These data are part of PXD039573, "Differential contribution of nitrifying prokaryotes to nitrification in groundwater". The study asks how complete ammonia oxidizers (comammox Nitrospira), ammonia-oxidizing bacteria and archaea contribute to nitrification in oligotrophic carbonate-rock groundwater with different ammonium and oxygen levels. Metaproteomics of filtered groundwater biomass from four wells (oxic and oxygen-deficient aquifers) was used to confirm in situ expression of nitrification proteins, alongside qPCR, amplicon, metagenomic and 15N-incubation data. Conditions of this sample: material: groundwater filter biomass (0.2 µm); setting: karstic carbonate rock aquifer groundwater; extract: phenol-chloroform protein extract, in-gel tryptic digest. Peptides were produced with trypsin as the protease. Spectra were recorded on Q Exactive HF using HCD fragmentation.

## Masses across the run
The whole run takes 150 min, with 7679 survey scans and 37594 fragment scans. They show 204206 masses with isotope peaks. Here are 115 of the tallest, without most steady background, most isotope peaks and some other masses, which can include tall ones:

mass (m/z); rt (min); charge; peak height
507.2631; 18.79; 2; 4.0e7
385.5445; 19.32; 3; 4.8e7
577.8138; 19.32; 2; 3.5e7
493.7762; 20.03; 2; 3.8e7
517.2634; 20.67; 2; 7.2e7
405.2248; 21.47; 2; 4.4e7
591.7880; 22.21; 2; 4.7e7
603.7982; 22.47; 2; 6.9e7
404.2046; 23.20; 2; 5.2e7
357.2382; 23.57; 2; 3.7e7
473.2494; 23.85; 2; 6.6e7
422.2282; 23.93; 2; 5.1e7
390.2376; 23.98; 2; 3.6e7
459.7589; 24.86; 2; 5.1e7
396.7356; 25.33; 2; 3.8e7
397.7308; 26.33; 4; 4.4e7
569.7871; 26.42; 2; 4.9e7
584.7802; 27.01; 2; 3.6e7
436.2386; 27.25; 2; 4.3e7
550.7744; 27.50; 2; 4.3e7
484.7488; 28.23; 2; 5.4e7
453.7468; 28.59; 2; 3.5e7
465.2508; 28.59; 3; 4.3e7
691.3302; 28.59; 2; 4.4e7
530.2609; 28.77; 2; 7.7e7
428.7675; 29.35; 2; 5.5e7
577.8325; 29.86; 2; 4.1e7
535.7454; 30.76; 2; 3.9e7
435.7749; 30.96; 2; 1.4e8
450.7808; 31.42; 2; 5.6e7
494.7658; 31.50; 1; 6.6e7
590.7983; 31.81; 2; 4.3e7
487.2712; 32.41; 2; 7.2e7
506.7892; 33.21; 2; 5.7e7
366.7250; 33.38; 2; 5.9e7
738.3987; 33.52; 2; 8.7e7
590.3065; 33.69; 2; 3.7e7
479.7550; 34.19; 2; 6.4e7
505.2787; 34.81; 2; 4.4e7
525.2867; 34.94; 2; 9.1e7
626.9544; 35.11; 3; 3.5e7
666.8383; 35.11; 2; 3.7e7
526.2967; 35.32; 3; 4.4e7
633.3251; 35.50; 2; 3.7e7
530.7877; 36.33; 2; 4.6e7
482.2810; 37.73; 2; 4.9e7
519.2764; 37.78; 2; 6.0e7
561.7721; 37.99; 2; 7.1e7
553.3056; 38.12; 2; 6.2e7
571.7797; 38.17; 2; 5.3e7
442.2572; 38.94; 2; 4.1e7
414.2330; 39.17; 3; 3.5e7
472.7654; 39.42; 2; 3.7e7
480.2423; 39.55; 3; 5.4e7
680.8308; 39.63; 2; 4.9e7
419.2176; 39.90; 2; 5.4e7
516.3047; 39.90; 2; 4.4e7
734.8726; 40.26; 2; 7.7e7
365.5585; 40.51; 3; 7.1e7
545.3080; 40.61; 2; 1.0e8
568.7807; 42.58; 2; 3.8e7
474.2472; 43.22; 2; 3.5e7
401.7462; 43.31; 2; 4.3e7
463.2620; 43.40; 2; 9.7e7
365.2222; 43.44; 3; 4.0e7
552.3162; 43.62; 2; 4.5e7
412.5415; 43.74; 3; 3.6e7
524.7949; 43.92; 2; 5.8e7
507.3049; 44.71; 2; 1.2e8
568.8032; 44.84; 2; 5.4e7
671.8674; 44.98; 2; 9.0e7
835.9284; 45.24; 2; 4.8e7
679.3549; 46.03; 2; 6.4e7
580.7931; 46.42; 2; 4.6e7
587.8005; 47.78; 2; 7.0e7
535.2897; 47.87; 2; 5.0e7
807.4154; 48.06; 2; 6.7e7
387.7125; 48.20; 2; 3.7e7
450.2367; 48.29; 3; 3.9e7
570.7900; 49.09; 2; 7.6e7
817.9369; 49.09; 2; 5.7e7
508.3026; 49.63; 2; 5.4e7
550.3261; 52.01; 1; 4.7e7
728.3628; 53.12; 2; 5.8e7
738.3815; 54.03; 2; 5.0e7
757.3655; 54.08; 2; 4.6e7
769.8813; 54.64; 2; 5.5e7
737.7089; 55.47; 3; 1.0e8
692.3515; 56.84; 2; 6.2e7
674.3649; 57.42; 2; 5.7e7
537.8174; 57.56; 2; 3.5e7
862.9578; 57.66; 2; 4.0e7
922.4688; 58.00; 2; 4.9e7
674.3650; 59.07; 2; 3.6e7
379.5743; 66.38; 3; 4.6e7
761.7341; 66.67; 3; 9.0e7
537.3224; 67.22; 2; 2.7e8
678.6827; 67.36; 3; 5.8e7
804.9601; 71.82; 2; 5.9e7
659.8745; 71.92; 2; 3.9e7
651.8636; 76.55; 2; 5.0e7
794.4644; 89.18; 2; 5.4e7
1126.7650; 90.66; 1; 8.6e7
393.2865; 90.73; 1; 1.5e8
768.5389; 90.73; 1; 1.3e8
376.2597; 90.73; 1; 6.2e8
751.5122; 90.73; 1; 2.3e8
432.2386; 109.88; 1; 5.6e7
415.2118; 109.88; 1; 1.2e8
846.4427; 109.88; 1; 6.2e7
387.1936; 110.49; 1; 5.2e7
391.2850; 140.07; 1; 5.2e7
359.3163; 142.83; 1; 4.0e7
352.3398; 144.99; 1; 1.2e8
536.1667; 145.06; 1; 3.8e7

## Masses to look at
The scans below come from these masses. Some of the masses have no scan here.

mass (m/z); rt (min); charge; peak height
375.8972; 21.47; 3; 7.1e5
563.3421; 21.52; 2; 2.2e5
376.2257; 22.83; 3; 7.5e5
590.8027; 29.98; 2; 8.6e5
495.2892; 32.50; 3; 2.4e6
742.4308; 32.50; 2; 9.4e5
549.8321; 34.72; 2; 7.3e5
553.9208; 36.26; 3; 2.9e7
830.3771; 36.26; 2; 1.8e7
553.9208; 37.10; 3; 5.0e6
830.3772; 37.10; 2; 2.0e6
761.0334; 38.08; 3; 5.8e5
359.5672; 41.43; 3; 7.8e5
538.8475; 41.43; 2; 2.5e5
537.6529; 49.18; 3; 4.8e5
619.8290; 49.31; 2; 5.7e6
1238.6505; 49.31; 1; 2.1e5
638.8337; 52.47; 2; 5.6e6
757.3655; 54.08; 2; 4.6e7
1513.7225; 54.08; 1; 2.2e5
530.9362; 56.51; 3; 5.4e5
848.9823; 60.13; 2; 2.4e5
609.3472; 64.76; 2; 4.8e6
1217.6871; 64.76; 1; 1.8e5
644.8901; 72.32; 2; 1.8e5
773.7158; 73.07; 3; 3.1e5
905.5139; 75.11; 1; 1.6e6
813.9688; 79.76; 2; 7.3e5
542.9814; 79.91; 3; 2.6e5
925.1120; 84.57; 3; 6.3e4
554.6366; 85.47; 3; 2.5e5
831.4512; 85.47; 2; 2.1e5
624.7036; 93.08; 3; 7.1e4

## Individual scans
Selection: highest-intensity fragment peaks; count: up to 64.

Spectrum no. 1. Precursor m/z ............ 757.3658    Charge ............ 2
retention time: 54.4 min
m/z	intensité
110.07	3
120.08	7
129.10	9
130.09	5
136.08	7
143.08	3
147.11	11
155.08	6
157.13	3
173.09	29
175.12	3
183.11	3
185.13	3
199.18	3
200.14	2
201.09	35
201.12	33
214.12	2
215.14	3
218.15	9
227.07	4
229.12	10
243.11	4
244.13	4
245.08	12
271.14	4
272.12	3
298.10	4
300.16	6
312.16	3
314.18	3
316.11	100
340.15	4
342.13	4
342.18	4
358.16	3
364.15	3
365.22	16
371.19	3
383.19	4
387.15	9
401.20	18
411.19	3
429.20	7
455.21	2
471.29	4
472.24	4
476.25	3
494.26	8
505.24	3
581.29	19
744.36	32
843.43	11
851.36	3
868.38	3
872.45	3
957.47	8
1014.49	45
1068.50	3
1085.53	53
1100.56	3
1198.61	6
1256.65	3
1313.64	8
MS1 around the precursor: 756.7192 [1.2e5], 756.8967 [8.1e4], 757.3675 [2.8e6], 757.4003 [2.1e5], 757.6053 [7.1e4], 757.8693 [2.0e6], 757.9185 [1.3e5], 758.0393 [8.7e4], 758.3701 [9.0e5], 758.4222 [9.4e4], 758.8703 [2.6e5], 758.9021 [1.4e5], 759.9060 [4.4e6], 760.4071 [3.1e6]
Interpreted peaks: 120.08 (Imm-F); 129.10 (y1-H2O); 130.09 (y1-NH3); 136.08 (Imm-Y); 147.11 (y1); 157.13 (internal-IA-CO); 173.09 (a2); 185.13 (internal-IA); 200.14 (y2-H2O); 201.09 (b2); 201.12 (y2-NH3); 214.12 (internal-NV); 218.15 (y2); 227.07 (internal-ED-H2O); 229.12 (internal-DI); 243.11 (internal-AGN); 245.08 (internal-ED); 271.14 (internal-GNV); 298.10 (b3-H2O); 300.16 (internal-DIA); 316.11 (b3); 340.15 (internal-EDI-H2O); 342.18 (internal-AGNV); 358.16 (internal-EDI); 364.15 (internal-SEF); 365.22 (y3); 401.20 (a4); 411.19 (b4-H2O); 429.20 (b4); 476.25 (y4-H2O); 494.26 (y4); 581.29 (y5); 744.36 (y6); 843.43 (y7); 957.47 (y8); 1014.49 (y9); 1068.50 (y10-NH3); 1085.53 (y10); 1198.61 (y11); 1313.64 (y12)
First choice: AEDIAGNVYSEFAK [confident]

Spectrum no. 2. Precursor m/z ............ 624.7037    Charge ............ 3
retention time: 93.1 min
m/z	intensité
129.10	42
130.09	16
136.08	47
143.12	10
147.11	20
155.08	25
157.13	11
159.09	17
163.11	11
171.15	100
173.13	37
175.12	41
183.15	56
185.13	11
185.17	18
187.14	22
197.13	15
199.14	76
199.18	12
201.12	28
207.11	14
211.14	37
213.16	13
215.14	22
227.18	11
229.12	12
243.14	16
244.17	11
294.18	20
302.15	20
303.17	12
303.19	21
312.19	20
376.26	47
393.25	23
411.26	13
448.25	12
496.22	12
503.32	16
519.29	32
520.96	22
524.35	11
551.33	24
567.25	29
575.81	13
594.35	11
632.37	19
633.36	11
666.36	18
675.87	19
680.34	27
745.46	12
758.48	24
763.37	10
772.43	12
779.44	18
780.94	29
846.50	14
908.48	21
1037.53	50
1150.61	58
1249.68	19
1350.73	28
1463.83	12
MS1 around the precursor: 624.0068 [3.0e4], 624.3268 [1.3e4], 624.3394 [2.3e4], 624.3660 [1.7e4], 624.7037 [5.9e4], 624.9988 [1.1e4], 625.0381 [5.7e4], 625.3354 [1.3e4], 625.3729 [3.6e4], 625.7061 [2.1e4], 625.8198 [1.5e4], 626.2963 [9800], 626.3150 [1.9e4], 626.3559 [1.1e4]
Interpreted peaks: 173.13 (a2); 175.12 (y1); 201.12 (b2); 448.25 (y4); 519.29 (y5); 594.35 (y11++); 632.37 (y6); 745.46 (y7); 846.50 (y8)
First choice: SIQLELPPFTLIAATTR at M+1 [fairly confident]

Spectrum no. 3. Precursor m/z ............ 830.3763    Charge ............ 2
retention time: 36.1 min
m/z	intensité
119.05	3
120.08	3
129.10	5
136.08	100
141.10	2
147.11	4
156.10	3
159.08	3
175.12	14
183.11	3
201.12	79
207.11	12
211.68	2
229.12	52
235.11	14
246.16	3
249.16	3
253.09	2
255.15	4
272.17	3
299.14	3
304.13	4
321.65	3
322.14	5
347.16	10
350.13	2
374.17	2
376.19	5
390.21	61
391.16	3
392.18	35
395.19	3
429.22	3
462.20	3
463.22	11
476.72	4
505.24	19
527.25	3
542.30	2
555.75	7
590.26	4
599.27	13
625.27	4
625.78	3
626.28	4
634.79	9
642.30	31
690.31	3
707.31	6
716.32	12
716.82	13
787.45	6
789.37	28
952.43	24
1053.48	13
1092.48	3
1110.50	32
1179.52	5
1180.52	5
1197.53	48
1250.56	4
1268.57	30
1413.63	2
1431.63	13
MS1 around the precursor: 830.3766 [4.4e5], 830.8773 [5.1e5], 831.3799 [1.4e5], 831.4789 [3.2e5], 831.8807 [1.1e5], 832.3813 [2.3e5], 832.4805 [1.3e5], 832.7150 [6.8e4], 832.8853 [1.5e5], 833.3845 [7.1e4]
Interpreted peaks: 120.08 (Imm-F); 136.08 (Imm-Y); 159.08 (internal-AS); 175.12 (y1); 201.12 (a2); 207.11 (internal-YA-CO); 229.12 (b2); 235.11 (internal-YA); 246.16 (y2); 253.09 (internal-HD); 304.13 (internal-YAS-H2O); 322.14 (internal-YAS); 374.17 (b3-H2O); 390.21 (y4); 392.18 (b3); 395.19 (y7++); 463.22 (b4); 476.72 (y8++); 505.24 (y5); 527.25 (y9++); 555.75 (y10++); 590.26 (y11-H2O++); 599.27 (y11++); 625.27 (y6-NH3); 625.78 (y12-H2O++); 626.28 (y12-H2O++ isotope); 634.79 (y12++); 642.30 (y6); 690.31 (b7-H2O); 707.31 (y13-H2O++); 716.32 (y13++); 716.82 (y13++ isotope); 789.37 (y7); 952.43 (y8); 1053.48 (y9); 1092.48 (y10-H2O); 1110.50 (y10); 1179.52 (y11-H2O); 1180.52 (y11-H2O isotope); 1197.53 (y11); 1250.56 (y12-H2O); 1268.57 (y12); 1413.63 (y13-H2O); 1431.63 (y13)
First choice: DIYASGTYFHDGSAR [confident]

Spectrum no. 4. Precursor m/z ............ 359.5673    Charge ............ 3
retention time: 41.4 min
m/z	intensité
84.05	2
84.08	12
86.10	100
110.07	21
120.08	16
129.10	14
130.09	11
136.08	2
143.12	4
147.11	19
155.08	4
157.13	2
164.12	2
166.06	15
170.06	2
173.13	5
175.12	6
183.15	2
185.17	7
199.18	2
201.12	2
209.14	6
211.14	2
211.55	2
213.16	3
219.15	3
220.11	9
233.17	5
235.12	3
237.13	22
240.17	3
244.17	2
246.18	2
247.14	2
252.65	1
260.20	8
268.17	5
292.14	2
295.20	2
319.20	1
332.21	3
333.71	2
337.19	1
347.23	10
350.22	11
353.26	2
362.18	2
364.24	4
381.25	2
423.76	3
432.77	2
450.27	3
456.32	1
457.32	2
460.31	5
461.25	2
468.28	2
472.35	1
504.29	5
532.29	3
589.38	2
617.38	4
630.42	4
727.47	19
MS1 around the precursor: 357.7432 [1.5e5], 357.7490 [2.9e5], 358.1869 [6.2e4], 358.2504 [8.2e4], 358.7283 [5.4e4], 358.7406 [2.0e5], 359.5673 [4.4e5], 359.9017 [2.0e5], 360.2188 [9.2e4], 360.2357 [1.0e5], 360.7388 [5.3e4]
Interpreted peaks: 84.08 (Imm-K-NH3); 86.10 (Imm-L/I); 110.07 (Imm-H); 129.10 (y1-H2O); 130.09 (y1-NH3); 147.11 (y1); 155.08 (internal-PG); 173.13 (internal-LS-CO); 185.17 (a2); 201.12 (internal-LS); 209.14 (internal-VH-CO); 213.16 (b2); 235.12 (internal-HP); 237.13 (internal-VH); 252.65 (b5++); 260.20 (y2); 268.17 (internal-PGI); 292.14 (internal-HPG); 332.21 (b3-H2O); 347.23 (y3); 350.22 (b3); 364.24 (y7++); 381.25 (internal-PGIL); 423.76 (y8-H2O++); 432.77 (y8++); 460.31 (y4); 468.28 (internal-PGILS); 504.29 (b5); 589.38 (a6); 617.38 (b6); 630.42 (y6); 727.47 (y7)
First choice: LVHPGILSLK [confident]

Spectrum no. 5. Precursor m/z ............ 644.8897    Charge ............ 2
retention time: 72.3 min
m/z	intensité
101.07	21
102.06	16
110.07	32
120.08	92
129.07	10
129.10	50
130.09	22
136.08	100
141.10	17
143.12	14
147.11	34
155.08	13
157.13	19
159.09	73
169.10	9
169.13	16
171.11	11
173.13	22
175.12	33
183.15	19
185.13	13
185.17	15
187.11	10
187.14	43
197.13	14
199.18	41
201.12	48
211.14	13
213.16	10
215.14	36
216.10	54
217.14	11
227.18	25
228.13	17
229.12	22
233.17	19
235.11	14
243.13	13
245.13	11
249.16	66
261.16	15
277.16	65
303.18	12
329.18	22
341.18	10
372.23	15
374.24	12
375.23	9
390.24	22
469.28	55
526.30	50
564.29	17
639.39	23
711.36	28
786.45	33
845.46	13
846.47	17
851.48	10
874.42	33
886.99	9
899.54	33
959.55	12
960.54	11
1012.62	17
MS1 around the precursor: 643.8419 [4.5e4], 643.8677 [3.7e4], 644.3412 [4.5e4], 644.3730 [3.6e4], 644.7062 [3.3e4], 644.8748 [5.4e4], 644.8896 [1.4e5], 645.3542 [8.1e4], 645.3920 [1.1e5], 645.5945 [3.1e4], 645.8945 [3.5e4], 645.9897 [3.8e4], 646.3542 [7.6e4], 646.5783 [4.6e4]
Interpreted peaks: 101.07 (Imm-Q); 120.08 (Imm-F); 129.10 (y1-H2O); 130.09 (y1-NH3); 136.08 (Imm-Y); 147.11 (y1); 249.16 (a2); 277.16 (b2); 372.23 (y3); 374.24 (internal-ILF); 390.24 (b3); 469.28 (y4); 526.30 (y5); 639.39 (y6); 786.45 (y7); 899.54 (y8); 1012.62 (y9)
First choice: LYILFIGPPQK [confident]

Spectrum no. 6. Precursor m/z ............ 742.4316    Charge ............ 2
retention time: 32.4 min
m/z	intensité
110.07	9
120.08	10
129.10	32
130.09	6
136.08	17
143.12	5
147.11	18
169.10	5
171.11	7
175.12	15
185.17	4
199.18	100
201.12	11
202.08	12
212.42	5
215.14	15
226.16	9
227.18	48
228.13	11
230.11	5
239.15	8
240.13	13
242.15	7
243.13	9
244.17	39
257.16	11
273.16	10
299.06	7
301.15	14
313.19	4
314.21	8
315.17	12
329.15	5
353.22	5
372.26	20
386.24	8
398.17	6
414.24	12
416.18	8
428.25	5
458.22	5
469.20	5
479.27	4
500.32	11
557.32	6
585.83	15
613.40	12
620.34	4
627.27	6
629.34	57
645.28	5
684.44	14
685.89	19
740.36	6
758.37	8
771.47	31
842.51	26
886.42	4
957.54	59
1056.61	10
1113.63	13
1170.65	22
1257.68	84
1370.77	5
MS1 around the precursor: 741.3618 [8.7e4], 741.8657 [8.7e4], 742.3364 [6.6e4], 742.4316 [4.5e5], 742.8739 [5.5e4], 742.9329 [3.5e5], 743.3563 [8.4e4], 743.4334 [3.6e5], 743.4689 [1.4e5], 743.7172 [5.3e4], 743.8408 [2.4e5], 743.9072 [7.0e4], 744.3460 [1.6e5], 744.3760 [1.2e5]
Interpreted peaks: 129.10 (y1-H2O); 130.09 (y1-NH3); 147.11 (y1); 199.18 (a2); 201.12 (internal-LS); 202.08 (internal-SGG); 226.16 (y2-H2O); 227.18 (b2); 230.11 (internal-ASA); 242.15 (internal-LQ); 244.17 (y2); 257.16 (internal-QK); 301.15 (internal-SGGV); 313.19 (internal-ALQ); 314.21 (b3); 315.17 (internal-LSGG); 329.15 (internal-GGVD); 353.22 (b4-H2O); 372.26 (y3); 386.24 (y7++); 428.25 (b5); 479.27 (y9++); 500.32 (y4); 557.32 (y11++); 585.83 (y12++); 613.40 (y5); 620.34 (y13-H2O++); 629.34 (y13++); 684.44 (y6); 685.89 (y14++); 771.47 (y7); 842.51 (y8); 957.54 (y9); 1056.61 (y10); 1113.63 (y11); 1170.65 (y12); 1257.68 (y13); 1370.77 (y14)
First choice: ILSGGVDASALQKPK [confident]

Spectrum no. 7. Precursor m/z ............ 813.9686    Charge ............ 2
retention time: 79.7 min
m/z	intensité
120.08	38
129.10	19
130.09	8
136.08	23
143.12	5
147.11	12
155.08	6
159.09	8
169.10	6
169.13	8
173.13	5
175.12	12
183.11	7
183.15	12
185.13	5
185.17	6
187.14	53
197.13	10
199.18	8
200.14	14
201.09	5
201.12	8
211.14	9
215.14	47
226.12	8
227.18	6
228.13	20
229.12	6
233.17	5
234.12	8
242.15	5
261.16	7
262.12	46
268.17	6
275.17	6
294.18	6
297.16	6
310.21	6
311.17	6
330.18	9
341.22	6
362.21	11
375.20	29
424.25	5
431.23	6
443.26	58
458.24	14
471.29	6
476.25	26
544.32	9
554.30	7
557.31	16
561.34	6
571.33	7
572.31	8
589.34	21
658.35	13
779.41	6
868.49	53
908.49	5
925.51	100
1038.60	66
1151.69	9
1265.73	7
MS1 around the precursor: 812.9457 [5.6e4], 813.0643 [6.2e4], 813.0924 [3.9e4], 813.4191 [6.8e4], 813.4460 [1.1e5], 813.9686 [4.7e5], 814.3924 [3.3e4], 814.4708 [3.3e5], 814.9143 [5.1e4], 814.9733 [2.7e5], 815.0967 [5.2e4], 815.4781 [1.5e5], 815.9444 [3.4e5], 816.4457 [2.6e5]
Interpreted peaks: 120.08 (Imm-F); 129.10 (y1-H2O); 130.09 (y1-NH3); 147.11 (y1); 155.08 (internal-GP); 169.10 (internal-PA); 183.15 (internal-PL-CO); 187.14 (a2); 197.13 (b2-H2O); 199.18 (internal-IL-CO); 200.14 (y2-H2O); 201.12 (y2-NH3); 211.14 (internal-PL); 215.14 (b2); 226.12 (internal-PAG); 227.18 (internal-IL); 228.13 (internal-NI); 233.17 (internal-LF-CO); 234.12 (internal-FN-CO); 261.16 (internal-LF); 262.12 (internal-FN); 268.17 (internal-LGP); 275.17 (y3); 297.16 (internal-PAGA); 341.22 (internal-NIL); 362.21 (b3); 375.20 (internal-LFN); 443.26 (y5); 458.24 (b4-H2O); 476.25 (b4); 557.31 (y6); 561.34 (a5); 571.33 (b5-H2O); 572.31 (b5-NH3); 589.34 (b5); 658.35 (y7); 868.49 (y9); 908.49 (y10-NH3); 925.51 (y10); 1038.60 (y11); 1151.69 (y12); 1265.73 (y13)
First choice: TLFNILGPLTNPAGAK [confident]

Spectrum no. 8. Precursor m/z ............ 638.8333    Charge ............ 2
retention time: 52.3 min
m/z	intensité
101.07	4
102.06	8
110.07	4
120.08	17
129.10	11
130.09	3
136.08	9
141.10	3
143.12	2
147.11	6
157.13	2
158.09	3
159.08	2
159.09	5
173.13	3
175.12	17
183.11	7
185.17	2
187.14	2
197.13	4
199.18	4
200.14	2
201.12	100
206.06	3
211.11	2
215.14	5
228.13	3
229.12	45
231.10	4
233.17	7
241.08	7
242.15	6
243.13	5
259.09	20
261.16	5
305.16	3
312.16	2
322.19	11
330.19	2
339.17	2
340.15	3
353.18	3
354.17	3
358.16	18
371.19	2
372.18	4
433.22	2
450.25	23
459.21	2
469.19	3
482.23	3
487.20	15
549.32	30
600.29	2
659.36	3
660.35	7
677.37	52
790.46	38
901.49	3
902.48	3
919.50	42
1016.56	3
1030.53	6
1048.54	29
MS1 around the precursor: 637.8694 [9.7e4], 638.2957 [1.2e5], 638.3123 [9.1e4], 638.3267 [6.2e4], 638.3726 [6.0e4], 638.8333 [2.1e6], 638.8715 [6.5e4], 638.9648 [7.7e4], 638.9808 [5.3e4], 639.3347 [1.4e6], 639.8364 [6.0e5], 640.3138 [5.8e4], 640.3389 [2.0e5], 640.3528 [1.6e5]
Interpreted peaks: 101.07 (Imm-Q); 102.06 (Imm-E); 120.08 (Imm-F); 158.09 (y1-NH3); 175.12 (y1); 200.14 (internal-QV-CO); 201.12 (a2); 211.11 (b2-H2O); 215.14 (internal-LE-CO); 228.13 (internal-QV); 229.12 (b2); 231.10 (internal-EE-CO); 241.08 (internal-EE-H2O); 242.15 (internal-IQ); 243.13 (internal-LE); 259.09 (internal-EE); 305.16 (y2-NH3); 322.19 (y2); 340.15 (b3-H2O); 353.18 (internal-EIQ-H2O); 354.17 (internal-LEE-H2O); 358.16 (b3); 371.19 (internal-EIQ); 372.18 (internal-LEE); 433.22 (y3-NH3); 450.25 (y3); 459.21 (a4); 469.19 (b4-H2O); 487.20 (b4); 549.32 (y4); 600.29 (b5); 660.35 (y5-NH3); 677.37 (y5); 790.46 (y6); 901.49 (y7-H2O); 902.48 (y7-NH3); 919.50 (y7); 1030.53 (y8-H2O); 1048.54 (y8)
First choice: DLEEIQVQFR [confident]

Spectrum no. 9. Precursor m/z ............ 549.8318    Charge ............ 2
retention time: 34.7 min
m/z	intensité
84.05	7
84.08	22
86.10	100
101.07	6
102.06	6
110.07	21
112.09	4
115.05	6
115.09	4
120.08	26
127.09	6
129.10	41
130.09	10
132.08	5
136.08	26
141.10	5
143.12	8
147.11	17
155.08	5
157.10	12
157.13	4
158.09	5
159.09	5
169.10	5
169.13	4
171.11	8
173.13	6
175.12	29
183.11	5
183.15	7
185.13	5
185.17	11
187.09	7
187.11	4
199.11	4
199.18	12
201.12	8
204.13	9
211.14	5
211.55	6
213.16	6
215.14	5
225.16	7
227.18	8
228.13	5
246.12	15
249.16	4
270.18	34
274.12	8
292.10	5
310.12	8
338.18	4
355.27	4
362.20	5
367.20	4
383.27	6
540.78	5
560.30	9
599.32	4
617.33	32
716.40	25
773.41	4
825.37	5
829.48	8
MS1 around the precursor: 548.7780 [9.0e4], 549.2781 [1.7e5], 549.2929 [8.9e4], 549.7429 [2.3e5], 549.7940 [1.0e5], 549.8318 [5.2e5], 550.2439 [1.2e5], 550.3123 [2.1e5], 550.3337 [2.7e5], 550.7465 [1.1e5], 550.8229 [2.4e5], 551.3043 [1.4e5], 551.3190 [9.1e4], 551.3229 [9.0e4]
Interpreted peaks: 84.08 (Imm-K-NH3); 86.10 (Imm-L/I); 127.09 (internal-GP-CO); 129.10 (a2); 130.09 (y1-NH3); 147.11 (y1); 155.08 (internal-GP); 157.10 (b2); 171.11 (internal-PT-CO); 185.17 (internal-VL-CO); 187.11 (y2-NH3); 199.11 (internal-PT); 199.18 (internal-LL-CO); 204.13 (y2); 213.16 (internal-VL); 227.18 (internal-LL); 270.18 (b3); 355.27 (a4); 362.20 (y4); 383.27 (b4); 560.30 (y6); 599.32 (y7-H2O); 617.33 (y7); 716.40 (y8); 829.48 (y9)
First choice: GVLLVGPTGTGK [confident]

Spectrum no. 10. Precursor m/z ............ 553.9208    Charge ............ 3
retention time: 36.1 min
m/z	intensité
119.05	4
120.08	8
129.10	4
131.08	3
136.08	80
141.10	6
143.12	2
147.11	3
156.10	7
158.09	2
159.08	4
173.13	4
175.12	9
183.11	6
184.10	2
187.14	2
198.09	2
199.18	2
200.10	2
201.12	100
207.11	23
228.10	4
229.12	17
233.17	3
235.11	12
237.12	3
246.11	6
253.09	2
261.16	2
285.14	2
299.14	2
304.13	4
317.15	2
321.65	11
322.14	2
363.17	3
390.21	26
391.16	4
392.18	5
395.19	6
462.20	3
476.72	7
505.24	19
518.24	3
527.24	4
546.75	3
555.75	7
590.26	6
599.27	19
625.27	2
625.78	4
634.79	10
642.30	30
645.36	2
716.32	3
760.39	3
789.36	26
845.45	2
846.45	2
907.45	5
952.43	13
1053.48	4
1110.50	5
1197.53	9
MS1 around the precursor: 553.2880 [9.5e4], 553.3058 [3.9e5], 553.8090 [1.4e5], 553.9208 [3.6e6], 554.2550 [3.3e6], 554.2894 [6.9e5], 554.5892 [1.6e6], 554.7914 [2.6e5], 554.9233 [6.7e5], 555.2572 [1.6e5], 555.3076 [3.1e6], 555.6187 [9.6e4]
Same neutral mass as scan 3, at another charge and at about the same time. Recurring here: scan 3's y9, y9++, y10, y10++, y11, y11++, y12++ and y13++.
Interpreted peaks: 120.08 (Imm-F); 131.08 (internal-AS-CO); 136.08 (Imm-Y); 158.09 (y1-NH3); 159.08 (internal-AS); 175.12 (y1); 201.12 (a2); 207.11 (internal-YA-CO); 228.10 (internal-SGT-H2O); 229.12 (b2); 235.11 (internal-YA); 246.11 (internal-SGT); 253.09 (internal-HD); 285.14 (internal-FH); 304.13 (internal-YAS-H2O); 317.15 (internal-ASGT); 321.65 (y6++); 322.14 (internal-YAS); 390.21 (y4); 392.18 (b3); 395.19 (y7++); 476.72 (y8++); 505.24 (y5); 518.24 (y9-H2O++); 527.24 (y9++); 546.75 (y10-H2O++); 555.75 (y10++); 590.26 (y11-H2O++); 599.27 (y11++); 625.27 (y6-NH3); 625.78 (y12-H2O++); 634.79 (y12++); 642.30 (y6); 716.32 (y13++); 789.36 (y7); 952.43 (y8); 1053.48 (y9); 1110.50 (y10); 1197.53 (y11)
First choice: DIYASGTYFHDGSAR [confident]

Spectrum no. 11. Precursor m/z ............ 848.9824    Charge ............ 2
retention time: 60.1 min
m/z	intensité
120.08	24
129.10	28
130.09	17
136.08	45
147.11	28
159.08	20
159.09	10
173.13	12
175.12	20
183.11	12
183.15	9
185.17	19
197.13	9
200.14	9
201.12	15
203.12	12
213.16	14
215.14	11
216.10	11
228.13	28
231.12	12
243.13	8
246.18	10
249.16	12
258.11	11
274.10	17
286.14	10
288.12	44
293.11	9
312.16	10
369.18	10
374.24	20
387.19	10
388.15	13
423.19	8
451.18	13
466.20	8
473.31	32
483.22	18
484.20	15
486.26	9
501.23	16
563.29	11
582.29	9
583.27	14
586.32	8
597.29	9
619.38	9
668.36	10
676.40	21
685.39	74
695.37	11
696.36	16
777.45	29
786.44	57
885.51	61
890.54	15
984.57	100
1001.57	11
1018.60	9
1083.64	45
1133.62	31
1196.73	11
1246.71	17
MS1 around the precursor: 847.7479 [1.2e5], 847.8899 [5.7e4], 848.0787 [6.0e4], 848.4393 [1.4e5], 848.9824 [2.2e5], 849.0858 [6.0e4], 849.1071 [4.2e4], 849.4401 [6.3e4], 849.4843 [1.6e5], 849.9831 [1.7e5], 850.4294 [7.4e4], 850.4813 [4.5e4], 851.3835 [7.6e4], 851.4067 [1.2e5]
Interpreted peaks: 129.10 (y1-H2O); 130.09 (y1-NH3); 147.11 (y1); 159.08 (internal-TG); 173.13 (internal-VT-CO); 183.11 (internal-VT-H2O); 185.17 (internal-LV-CO); 200.14 (a2); 201.12 (internal-VT); 213.16 (internal-LV); 216.10 (internal-NT); 228.13 (b2); 274.10 (internal-TGD); 286.14 (internal-GDL); 312.16 (b3-NH3); 369.18 (b4-NH3); 374.24 (y4); 387.19 (internal-TGDL); 388.15 (internal-NTGD); 473.31 (y5); 483.22 (b5-H2O); 484.20 (b5-NH3); 501.23 (b5); 597.29 (b6-NH3); 668.36 (y7-NH3); 685.39 (y7); 695.37 (b7-H2O); 696.36 (b7-NH3); 786.44 (y8); 885.51 (y9); 984.57 (y10); 1083.64 (y11); 1196.73 (y12)
First choice: LNTGDLVVVTPDVGGIK [confident]

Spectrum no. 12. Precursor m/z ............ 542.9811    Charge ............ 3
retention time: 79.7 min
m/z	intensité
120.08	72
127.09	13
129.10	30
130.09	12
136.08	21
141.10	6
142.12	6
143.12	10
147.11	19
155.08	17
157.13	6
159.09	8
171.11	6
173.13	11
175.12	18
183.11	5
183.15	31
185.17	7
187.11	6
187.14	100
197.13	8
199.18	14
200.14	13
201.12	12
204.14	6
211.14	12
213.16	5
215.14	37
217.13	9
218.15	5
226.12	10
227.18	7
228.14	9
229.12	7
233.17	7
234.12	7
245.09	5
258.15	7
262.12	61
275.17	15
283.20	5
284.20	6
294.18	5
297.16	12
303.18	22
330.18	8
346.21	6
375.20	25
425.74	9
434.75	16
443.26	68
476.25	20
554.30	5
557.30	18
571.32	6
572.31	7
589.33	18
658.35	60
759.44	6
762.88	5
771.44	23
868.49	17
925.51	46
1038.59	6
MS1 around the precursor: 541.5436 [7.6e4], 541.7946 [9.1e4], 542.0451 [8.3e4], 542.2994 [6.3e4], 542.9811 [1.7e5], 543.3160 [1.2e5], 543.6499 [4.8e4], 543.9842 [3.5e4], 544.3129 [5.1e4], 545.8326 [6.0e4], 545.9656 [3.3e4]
Same neutral mass as scan 7, in a different charge state and at about the same time. The peaks in common include scan 7's y1, y3, y5, y6, y7, y9, y10 and y11.
Interpreted peaks: 120.08 (Imm-F); 127.09 (internal-GP-CO); 129.10 (y1-H2O); 130.09 (y1-NH3); 143.12 (internal-LG-CO); 147.11 (y1); 155.08 (internal-GP); 171.11 (internal-LG); 183.15 (internal-PL-CO); 187.14 (a2); 197.13 (b2-H2O); 199.18 (internal-IL-CO); 200.14 (y2-H2O); 201.12 (y2-NH3); 211.14 (internal-PL); 215.14 (b2); 218.15 (y2); 226.12 (internal-PAG); 227.18 (internal-IL); 228.14 (internal-NI); 234.12 (internal-FN-CO); 258.15 (y3-NH3); 262.12 (internal-FN); 275.17 (y3); 284.20 (internal-ILG); 297.16 (internal-PAGA); 346.21 (y4); 375.20 (internal-LFN); 425.74 (y9-H2O++); 434.75 (y9++); 443.26 (y5); 476.25 (b4); 557.30 (y6); 571.32 (b5-H2O); 572.31 (b5-NH3); 589.33 (b5); 658.35 (y7); 759.44 (b7); 771.44 (y8); 868.49 (y9); 925.51 (y10); 1038.59 (y11)
First choice: TLFNILGPLTNPAGAK [confident]

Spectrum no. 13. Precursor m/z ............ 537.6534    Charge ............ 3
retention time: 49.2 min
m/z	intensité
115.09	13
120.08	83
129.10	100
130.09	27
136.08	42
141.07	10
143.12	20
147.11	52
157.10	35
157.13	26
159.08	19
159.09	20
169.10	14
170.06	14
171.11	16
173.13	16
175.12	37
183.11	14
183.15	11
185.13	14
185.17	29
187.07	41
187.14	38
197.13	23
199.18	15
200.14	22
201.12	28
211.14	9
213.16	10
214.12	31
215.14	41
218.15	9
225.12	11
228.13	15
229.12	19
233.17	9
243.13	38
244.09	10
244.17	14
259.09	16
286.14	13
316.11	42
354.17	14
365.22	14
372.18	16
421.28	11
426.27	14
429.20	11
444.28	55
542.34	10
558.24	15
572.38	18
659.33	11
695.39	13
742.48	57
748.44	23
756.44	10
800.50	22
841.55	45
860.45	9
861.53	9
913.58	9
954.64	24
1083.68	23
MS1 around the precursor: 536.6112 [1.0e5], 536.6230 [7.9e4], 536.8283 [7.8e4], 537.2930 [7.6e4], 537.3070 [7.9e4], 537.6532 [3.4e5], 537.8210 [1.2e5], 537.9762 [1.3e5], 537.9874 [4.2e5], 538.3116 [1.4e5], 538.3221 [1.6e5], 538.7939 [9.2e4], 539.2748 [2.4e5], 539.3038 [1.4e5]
Interpreted peaks: 129.10 (a2); 130.09 (y1-NH3); 147.11 (y1); 157.10 (b2); 286.14 (b3); 316.11 (internal-GEE); 354.17 (internal-EEI-H2O); 372.18 (internal-EEI); 421.28 (y8++); 426.27 (y4-H2O); 429.20 (internal-GEEI); 444.28 (y4); 542.34 (y10++); 572.38 (y5); 742.48 (y7); 756.44 (y14++); 841.55 (y8); 954.64 (y9); 1083.68 (y10)
First choice: VGEEIEIVGLKPTVK [confident]

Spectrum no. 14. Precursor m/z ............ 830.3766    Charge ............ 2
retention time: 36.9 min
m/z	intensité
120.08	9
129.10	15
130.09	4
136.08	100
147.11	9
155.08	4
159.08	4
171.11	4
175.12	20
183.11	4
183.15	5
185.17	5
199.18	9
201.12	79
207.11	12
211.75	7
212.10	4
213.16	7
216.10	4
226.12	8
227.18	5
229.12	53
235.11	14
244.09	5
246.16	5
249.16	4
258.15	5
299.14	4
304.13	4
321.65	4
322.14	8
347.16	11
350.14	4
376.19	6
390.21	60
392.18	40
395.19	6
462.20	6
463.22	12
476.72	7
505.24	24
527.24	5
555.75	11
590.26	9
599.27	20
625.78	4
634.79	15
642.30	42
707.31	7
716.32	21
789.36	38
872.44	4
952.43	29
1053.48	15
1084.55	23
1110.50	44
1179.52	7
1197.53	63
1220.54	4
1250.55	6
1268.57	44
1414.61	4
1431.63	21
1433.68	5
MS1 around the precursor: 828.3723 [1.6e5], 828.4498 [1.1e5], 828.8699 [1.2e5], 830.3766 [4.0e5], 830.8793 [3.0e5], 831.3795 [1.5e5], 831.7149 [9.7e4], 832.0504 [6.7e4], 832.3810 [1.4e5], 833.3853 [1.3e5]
The same precursor as scan 3. Recurring here: scan 3's y10, y10++, y11, y11++, y12, y12++, y13 and y13++.
Interpreted peaks: 120.08 (Imm-F); 136.08 (Imm-Y); 159.08 (internal-AS); 175.12 (y1); 201.12 (a2); 207.11 (internal-YA-CO); 216.10 (internal-ASG); 229.12 (b2); 235.11 (internal-YA); 246.16 (y2); 304.13 (internal-YAS-H2O); 322.14 (internal-YAS); 390.21 (y4); 392.18 (b3); 395.19 (y7++); 463.22 (b4); 476.72 (y8++); 505.24 (y5); 527.24 (y9++); 555.75 (y10++); 590.26 (y11-H2O++); 599.27 (y11++); 625.78 (y12-H2O++); 634.79 (y12++); 642.30 (y6); 707.31 (y13-H2O++); 716.32 (y13++); 789.36 (y7); 952.43 (y8); 1053.48 (y9); 1110.50 (y10); 1179.52 (y11-H2O); 1197.53 (y11); 1250.55 (y12-H2O); 1268.57 (y12); 1431.63 (y13)
First choice: DIYASGTYFHDGSAR [confident]

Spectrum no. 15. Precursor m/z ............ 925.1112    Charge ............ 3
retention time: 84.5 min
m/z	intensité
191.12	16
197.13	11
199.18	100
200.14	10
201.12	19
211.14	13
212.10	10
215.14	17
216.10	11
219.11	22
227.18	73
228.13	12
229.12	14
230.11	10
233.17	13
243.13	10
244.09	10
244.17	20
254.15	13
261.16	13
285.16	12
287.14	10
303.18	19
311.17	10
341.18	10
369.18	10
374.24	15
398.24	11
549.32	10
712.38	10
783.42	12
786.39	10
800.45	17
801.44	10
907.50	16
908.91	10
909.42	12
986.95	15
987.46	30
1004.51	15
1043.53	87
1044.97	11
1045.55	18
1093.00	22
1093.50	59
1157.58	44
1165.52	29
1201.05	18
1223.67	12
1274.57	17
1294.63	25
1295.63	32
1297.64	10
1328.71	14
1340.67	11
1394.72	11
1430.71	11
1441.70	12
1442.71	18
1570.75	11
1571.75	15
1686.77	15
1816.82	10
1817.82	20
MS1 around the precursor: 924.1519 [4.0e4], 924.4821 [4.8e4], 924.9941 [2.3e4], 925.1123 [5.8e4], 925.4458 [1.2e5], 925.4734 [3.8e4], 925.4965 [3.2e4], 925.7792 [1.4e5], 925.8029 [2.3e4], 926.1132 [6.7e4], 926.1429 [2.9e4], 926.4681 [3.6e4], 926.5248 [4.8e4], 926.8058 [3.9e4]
Interpreted peaks: 191.12 (internal-FA-CO); 199.18 (a2); 200.14 (internal-NL-CO); 212.10 (internal-NP); 216.10 (internal-AGS); 219.11 (internal-FA); 227.18 (b2); 228.13 (internal-NL); 233.17 (internal-IF-CO); 261.16 (internal-IF); 369.18 (internal-PDGV); 374.24 (b3); 549.32 (y4); 712.38 (y5); 783.42 (y6); 908.91 (y14++); 909.42 (y14++ isotope); 986.95 (y16++); 987.46 (y16++ isotope); 1043.53 (y8); 1093.00 (y18++); 1157.58 (y9); 1294.63 (y10); 1295.63 (y10 isotope); 1441.70 (y11); 1442.71 (y11 isotope); 1570.75 (y12); 1571.75 (y12 isotope); 1816.82 (y14); 1817.82 (y14 isotope)
First choice: IIFAGSPDGVMDEFHNPYAYNLFR [confident]

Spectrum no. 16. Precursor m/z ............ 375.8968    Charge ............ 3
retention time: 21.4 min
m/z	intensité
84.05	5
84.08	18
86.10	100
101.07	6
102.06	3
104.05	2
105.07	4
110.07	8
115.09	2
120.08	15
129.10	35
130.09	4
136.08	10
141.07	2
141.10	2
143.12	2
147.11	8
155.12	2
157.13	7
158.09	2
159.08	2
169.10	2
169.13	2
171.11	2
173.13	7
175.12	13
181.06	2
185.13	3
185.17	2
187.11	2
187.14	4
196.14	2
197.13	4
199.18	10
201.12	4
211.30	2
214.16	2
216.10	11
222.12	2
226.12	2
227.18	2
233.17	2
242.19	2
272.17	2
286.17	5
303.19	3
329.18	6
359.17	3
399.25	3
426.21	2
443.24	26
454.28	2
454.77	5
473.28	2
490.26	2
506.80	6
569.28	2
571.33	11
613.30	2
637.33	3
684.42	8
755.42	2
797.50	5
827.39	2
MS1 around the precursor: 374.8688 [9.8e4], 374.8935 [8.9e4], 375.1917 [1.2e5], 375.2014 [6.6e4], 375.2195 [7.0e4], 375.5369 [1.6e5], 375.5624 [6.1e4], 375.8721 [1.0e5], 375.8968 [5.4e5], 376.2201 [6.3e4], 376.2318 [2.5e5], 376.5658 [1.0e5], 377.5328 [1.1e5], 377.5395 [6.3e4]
Interpreted peaks: 84.05 (Imm-Q-NH3); 84.08 (Imm-K-NH3); 86.10 (Imm-L/I); 101.07 (Imm-Q); 158.09 (y1-NH3); 173.13 (a2); 175.12 (y1); 199.18 (internal-LI-CO); 201.12 (b2); 216.10 (internal-SQ); 222.12 (y4++); 227.18 (internal-LI); 242.19 (internal-IK); 286.17 (y5++); 329.18 (b3); 399.25 (y7++); 426.21 (y4-NH3); 443.24 (y4); 454.77 (y8-NH3++); 506.80 (y9++); 571.33 (y5); 684.42 (y6); 797.50 (y7)
First choice: LSQLIKPNGR [confident]

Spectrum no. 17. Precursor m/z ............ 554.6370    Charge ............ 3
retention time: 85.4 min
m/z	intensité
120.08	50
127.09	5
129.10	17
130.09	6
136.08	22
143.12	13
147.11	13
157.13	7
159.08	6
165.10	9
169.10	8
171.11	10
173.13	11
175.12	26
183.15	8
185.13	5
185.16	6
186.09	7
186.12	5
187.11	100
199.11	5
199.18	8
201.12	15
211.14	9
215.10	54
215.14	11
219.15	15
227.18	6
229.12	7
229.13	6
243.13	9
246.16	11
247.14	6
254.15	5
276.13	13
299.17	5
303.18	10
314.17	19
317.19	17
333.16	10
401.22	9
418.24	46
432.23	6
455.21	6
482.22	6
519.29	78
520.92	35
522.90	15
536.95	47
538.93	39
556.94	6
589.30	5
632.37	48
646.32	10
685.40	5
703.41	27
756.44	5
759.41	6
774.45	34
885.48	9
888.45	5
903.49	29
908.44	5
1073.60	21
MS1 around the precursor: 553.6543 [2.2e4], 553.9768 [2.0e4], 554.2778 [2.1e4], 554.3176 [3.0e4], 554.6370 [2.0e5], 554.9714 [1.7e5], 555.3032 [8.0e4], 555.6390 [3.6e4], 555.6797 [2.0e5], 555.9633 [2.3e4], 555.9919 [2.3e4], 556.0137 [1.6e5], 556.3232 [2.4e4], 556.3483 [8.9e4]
Interpreted peaks: 120.08 (Imm-F); 143.12 (internal-GI-CO); 157.13 (internal-AL-CO); 171.11 (internal-GI); 175.12 (y1); 185.13 (internal-AL); 186.09 (internal-QG); 187.11 (a2); 215.10 (b2); 215.14 (internal-LT); 219.15 (internal-VF-CO); 229.13 (y2-NH3); 243.13 (internal-IE); 246.16 (y2); 247.14 (internal-VF); 276.13 (internal-FQ); 299.17 (internal-QGI); 314.17 (b3); 317.19 (y3); 333.16 (internal-FQG); 401.22 (y4-NH3); 418.24 (y4); 432.23 (internal-VFQG); 519.29 (y5); 589.30 (b5); 632.37 (y6); 646.32 (b6); 685.40 (y7-H2O); 703.41 (y7); 756.44 (y8-H2O); 759.41 (b7); 774.45 (y8); 885.48 (y9-H2O); 888.45 (b8); 903.49 (y9); 1073.60 (y11)
First choice: DVVFQGIEAALTTAAR [confident]

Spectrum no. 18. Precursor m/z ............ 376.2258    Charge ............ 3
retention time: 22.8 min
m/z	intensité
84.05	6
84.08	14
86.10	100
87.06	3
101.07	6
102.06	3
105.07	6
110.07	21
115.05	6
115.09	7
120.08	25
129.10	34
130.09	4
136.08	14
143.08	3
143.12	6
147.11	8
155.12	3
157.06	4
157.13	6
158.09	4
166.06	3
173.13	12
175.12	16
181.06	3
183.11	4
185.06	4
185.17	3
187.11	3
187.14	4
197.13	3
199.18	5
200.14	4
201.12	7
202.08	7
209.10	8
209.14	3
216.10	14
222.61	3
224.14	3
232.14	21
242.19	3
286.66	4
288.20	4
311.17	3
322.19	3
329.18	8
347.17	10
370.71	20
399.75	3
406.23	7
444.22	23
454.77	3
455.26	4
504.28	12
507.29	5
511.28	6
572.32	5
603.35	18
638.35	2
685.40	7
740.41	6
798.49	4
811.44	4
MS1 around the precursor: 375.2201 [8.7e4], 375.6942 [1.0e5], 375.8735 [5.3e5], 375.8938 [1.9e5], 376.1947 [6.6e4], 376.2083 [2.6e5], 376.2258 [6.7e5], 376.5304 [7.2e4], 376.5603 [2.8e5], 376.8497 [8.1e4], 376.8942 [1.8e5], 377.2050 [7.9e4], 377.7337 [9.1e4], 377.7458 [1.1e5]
Against scan 16, the neutral mass is about 0.99 Da heavier. The peaks in common include scan 16's b2, b3 and y1. Shifted by that mass, divided by the ion's charge: scan 16's y4 to 444.22, y4++ to 222.61, y5 to 572.32, y5++ to 286.66, y6 to 685.40.
Interpreted peaks: 84.05 (Imm-Q-NH3); 84.08 (Imm-K-NH3); 86.10 (Imm-L/I); 101.07 (Imm-Q); 158.09 (y1-NH3); 173.13 (a2); 175.12 (y1); 183.11 (b2-H2O); 201.12 (b2); 216.10 (internal-SQ); 222.61 (y4++); 232.14 (y2); 242.19 (internal-IK); 286.66 (y5++); 311.17 (b3-H2O); 329.18 (b3); 347.17 (y3); 399.75 (y7++); 444.22 (y4); 455.26 (y8-NH3++); 507.29 (y9++); 572.32 (y5); 685.40 (y6); 798.49 (y7)
First choice: LSQLIKPN(+0.98)GR [confident]

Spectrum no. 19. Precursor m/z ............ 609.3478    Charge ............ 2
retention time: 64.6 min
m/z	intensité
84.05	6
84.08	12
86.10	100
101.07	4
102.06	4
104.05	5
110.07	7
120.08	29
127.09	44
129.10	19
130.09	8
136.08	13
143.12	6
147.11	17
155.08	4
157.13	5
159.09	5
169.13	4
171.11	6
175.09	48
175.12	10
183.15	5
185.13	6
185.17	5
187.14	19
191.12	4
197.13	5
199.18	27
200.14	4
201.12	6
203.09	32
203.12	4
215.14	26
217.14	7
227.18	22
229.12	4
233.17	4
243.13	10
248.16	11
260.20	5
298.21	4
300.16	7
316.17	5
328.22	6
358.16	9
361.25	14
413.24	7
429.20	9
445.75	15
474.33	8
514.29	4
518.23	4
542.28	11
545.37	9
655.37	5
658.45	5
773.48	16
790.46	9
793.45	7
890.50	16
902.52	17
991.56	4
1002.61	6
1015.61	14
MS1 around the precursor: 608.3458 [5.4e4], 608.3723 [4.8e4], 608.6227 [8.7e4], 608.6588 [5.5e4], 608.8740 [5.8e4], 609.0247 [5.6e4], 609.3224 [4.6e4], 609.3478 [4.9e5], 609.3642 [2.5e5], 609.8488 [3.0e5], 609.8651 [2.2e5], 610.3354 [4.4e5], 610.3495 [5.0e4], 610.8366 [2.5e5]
Interpreted peaks: 84.05 (Imm-E-H2O); 84.08 (Imm-K-NH3); 86.10 (Imm-L/I); 102.06 (Imm-E); 104.05 (Imm-M); 129.10 (y1-H2O); 130.09 (y1-NH3); 147.11 (y1); 157.13 (internal-IA-CO); 175.09 (a2); 185.13 (internal-IA); 187.14 (internal-LT-CO); 197.13 (internal-LT-H2O); 199.18 (internal-IL-CO); 201.12 (internal-DI-CO); 203.09 (b2); 215.14 (internal-LT); 227.18 (internal-IL); 229.12 (internal-DI); 243.13 (internal-LE); 248.16 (y2); 298.21 (internal-IAI); 300.16 (internal-DIA); 316.17 (b3); 328.22 (internal-ILT); 358.16 (internal-LED); 361.25 (y3); 413.24 (internal-DIAI); 429.20 (internal-EDIA); 474.33 (y4); 545.37 (y5); 658.45 (y6); 773.48 (y7); 902.52 (y8); 1015.61 (y9)
First choice: AMLEDIAILTK [confident]

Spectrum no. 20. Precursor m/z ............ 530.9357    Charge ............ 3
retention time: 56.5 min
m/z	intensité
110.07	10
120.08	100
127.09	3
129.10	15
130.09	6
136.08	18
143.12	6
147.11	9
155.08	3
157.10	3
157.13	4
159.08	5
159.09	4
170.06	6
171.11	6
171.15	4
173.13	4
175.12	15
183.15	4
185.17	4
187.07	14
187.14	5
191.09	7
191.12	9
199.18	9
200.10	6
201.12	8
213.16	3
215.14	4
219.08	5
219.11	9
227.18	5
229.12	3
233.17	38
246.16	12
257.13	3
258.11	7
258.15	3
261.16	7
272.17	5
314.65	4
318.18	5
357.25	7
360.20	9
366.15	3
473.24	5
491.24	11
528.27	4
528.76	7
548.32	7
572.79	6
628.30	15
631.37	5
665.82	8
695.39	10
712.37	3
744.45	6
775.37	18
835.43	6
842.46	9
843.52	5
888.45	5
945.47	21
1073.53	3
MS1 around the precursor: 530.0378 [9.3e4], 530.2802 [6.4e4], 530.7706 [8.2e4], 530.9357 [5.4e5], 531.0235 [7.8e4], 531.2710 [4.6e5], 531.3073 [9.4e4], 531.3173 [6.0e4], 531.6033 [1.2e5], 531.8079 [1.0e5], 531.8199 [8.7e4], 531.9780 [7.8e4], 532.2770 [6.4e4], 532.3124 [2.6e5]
Interpreted peaks: 110.07 (Imm-H); 120.08 (Imm-F); 143.12 (internal-LG-CO); 159.08 (internal-GE-CO); 171.11 (internal-LG); 175.12 (y1); 187.07 (internal-GE); 200.10 (internal-AQ); 233.17 (a2); 257.13 (internal-AQG); 258.11 (internal-GEA); 261.16 (b2); 314.65 (y5++); 318.18 (b3); 360.20 (y3); 473.24 (y8++); 491.24 (y4); 528.76 (y9-NH3++); 572.79 (y10++); 628.30 (y5); 665.82 (y12++); 775.37 (y6); 888.45 (y7); 945.47 (y8); 1073.53 (y9)
First choice: FLGEAQGLFHMGQR [confident]

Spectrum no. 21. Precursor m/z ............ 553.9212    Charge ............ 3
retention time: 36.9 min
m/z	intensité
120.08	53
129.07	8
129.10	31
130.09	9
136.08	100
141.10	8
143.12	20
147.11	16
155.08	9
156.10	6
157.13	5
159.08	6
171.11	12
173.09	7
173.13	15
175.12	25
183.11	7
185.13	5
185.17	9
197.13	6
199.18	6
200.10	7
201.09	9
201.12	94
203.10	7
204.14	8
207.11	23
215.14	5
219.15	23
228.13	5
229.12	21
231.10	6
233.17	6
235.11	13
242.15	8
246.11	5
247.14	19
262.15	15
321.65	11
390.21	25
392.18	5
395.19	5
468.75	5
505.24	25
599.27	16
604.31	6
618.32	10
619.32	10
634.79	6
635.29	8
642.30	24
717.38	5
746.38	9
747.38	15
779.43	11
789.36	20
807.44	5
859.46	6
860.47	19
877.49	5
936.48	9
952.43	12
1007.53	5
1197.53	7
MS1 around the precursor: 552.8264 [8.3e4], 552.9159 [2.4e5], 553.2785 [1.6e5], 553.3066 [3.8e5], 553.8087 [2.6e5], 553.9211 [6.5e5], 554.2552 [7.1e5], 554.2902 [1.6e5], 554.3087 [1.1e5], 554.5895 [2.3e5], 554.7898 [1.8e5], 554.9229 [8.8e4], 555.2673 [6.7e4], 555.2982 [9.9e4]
Same precursor as scan 10. Recurring here: that scan's y6, y6++, y7, y7++, y8, y11, y11++ and y12++.
Interpreted peaks: 120.08 (Imm-F); 136.08 (Imm-Y); 159.08 (internal-AS); 175.12 (y1); 201.12 (a2); 207.11 (internal-YA-CO); 229.12 (b2); 235.11 (internal-YA); 246.11 (internal-SGT); 321.65 (y6++); 390.21 (y4); 392.18 (b3); 395.19 (y7++); 505.24 (y5); 599.27 (y11++); 634.79 (y12++); 635.29 (y12++ isotope); 642.30 (y6); 789.36 (y7); 952.43 (y8); 1197.53 (y11)
First choice: DIYASGTYFHDGSAR [confident]

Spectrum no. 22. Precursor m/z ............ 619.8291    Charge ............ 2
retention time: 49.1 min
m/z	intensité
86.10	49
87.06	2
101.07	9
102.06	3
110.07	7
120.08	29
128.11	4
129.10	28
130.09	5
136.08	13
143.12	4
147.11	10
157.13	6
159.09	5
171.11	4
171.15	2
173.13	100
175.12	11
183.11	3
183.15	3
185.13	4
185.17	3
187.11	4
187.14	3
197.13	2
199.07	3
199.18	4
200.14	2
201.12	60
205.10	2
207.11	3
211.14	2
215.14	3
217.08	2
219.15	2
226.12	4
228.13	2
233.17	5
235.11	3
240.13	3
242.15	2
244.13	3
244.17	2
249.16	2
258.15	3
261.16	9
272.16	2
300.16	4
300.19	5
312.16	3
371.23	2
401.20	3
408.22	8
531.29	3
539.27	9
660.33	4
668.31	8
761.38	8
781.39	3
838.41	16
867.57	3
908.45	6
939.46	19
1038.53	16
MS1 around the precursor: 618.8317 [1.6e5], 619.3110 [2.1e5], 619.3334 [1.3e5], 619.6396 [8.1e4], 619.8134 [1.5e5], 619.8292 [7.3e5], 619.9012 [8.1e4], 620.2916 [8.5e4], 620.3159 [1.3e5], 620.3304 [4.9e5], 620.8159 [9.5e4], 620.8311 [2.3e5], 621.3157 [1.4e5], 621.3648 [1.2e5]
Interpreted peaks: 86.10 (Imm-L/I); 87.06 (Imm-N); 102.06 (Imm-E); 120.08 (Imm-F); 129.10 (y1-H2O); 130.09 (y1-NH3); 143.12 (internal-GI-CO); 147.11 (y1); 171.11 (internal-GI); 173.13 (a2); 183.11 (b2-H2O); 201.12 (b2); 240.13 (internal-VTG-H2O); 244.13 (y2-NH3); 258.15 (internal-VTG); 261.16 (y2); 272.16 (internal-TGI); 300.16 (internal-GIE); 300.19 (b3); 371.23 (internal-VTGI); 401.20 (internal-TGIE); 408.22 (y3); 539.27 (y4); 668.31 (y5); 781.39 (y6); 838.41 (y7); 939.46 (y8); 1038.53 (y9)
First choice: TVVTGIEMFNK [confident]

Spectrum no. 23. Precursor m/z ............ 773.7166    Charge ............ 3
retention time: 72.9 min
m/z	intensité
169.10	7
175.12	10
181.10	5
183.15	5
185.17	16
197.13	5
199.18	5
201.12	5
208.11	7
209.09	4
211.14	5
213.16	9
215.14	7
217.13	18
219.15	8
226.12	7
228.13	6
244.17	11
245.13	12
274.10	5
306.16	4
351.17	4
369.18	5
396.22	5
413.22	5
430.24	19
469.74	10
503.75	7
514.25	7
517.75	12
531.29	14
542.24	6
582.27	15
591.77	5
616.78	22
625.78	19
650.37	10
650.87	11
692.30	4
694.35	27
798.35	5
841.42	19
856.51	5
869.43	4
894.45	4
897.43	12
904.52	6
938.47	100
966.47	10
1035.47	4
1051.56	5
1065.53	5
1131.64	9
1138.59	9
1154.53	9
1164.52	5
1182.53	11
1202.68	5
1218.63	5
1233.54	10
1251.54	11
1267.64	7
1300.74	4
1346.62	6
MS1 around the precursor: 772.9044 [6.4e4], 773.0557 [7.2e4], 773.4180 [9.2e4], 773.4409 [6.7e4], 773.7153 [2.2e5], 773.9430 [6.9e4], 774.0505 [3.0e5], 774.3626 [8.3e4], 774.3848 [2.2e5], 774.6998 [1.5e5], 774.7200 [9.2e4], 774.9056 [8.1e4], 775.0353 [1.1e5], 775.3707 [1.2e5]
Interpreted peaks: 175.12 (y1); 183.15 (internal-LP-CO); 201.12 (internal-SL); 208.11 (b2-H2O); 209.09 (b2-NH3); 211.14 (internal-LP); 217.13 (internal-PF-CO); 226.12 (b2); 228.13 (internal-QV); 245.13 (internal-PF); 413.22 (y4-NH3); 430.24 (y4); 469.74 (y8++); 517.75 (b8-H2O++); 531.29 (y5); 542.24 (b4-NH3); 582.27 (b9-H2O++); 625.78 (b10-H2O++); 694.35 (y6); 798.35 (b6-H2O); 841.42 (y7); 897.43 (b7-H2O); 938.47 (y8); 1035.47 (b8-NH3); 1051.56 (y9); 1138.59 (y10); 1164.52 (b9-NH3); 1251.54 (b10-NH3); 1267.64 (y11)
First choice: QPFWEQVHESLPFYTPTGR [confident]

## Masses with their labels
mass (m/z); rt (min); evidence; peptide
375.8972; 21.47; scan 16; LSQLIKPNGR
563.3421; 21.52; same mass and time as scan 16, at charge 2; LSQLIKPNGR
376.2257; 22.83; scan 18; LSQLIKPN(+0.98)GR
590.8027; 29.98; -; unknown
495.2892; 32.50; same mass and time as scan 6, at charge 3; ILSGGVDASALQKPK
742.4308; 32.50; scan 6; ILSGGVDASALQKPK
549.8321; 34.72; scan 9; GVLLVGPTGTGK
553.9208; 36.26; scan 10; DIYASGTYFHDGSAR
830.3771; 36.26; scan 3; DIYASGTYFHDGSAR
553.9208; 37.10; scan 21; DIYASGTYFHDGSAR
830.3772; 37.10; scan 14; DIYASGTYFHDGSAR
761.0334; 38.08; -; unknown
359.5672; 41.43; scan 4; LVHPGILSLK
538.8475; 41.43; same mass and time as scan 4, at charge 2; LVHPGILSLK
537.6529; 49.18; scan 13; VGEEIEIVGLKPTVK
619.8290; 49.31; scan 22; TVVTGIEMFNK
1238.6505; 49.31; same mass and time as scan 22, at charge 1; TVVTGIEMFNK
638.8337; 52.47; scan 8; DLEEIQVQFR
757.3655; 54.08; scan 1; AEDIAGNVYSEFAK
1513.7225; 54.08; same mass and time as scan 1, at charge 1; AEDIAGNVYSEFAK
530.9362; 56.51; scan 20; FLGEAQGLFHMGQR
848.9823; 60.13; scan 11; LNTGDLVVVTPDVGGIK
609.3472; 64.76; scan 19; AMLEDIAILTK
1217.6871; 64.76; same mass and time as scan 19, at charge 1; AMLEDIAILTK
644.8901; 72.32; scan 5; LYILFIGPPQK
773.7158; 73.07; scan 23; QPFWEQVHESLPFYTPTGR
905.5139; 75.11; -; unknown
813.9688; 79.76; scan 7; TLFNILGPLTNPAGAK
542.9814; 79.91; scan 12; TLFNILGPLTNPAGAK
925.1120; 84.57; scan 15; IIFAGSPDGVMDEFHNPYAYNLFR
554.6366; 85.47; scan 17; DVVFQGIEAALTTAAR
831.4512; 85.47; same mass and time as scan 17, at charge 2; DVVFQGIEAALTTAAR
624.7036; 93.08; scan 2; SIQLELPPFTLIAATTR at M+1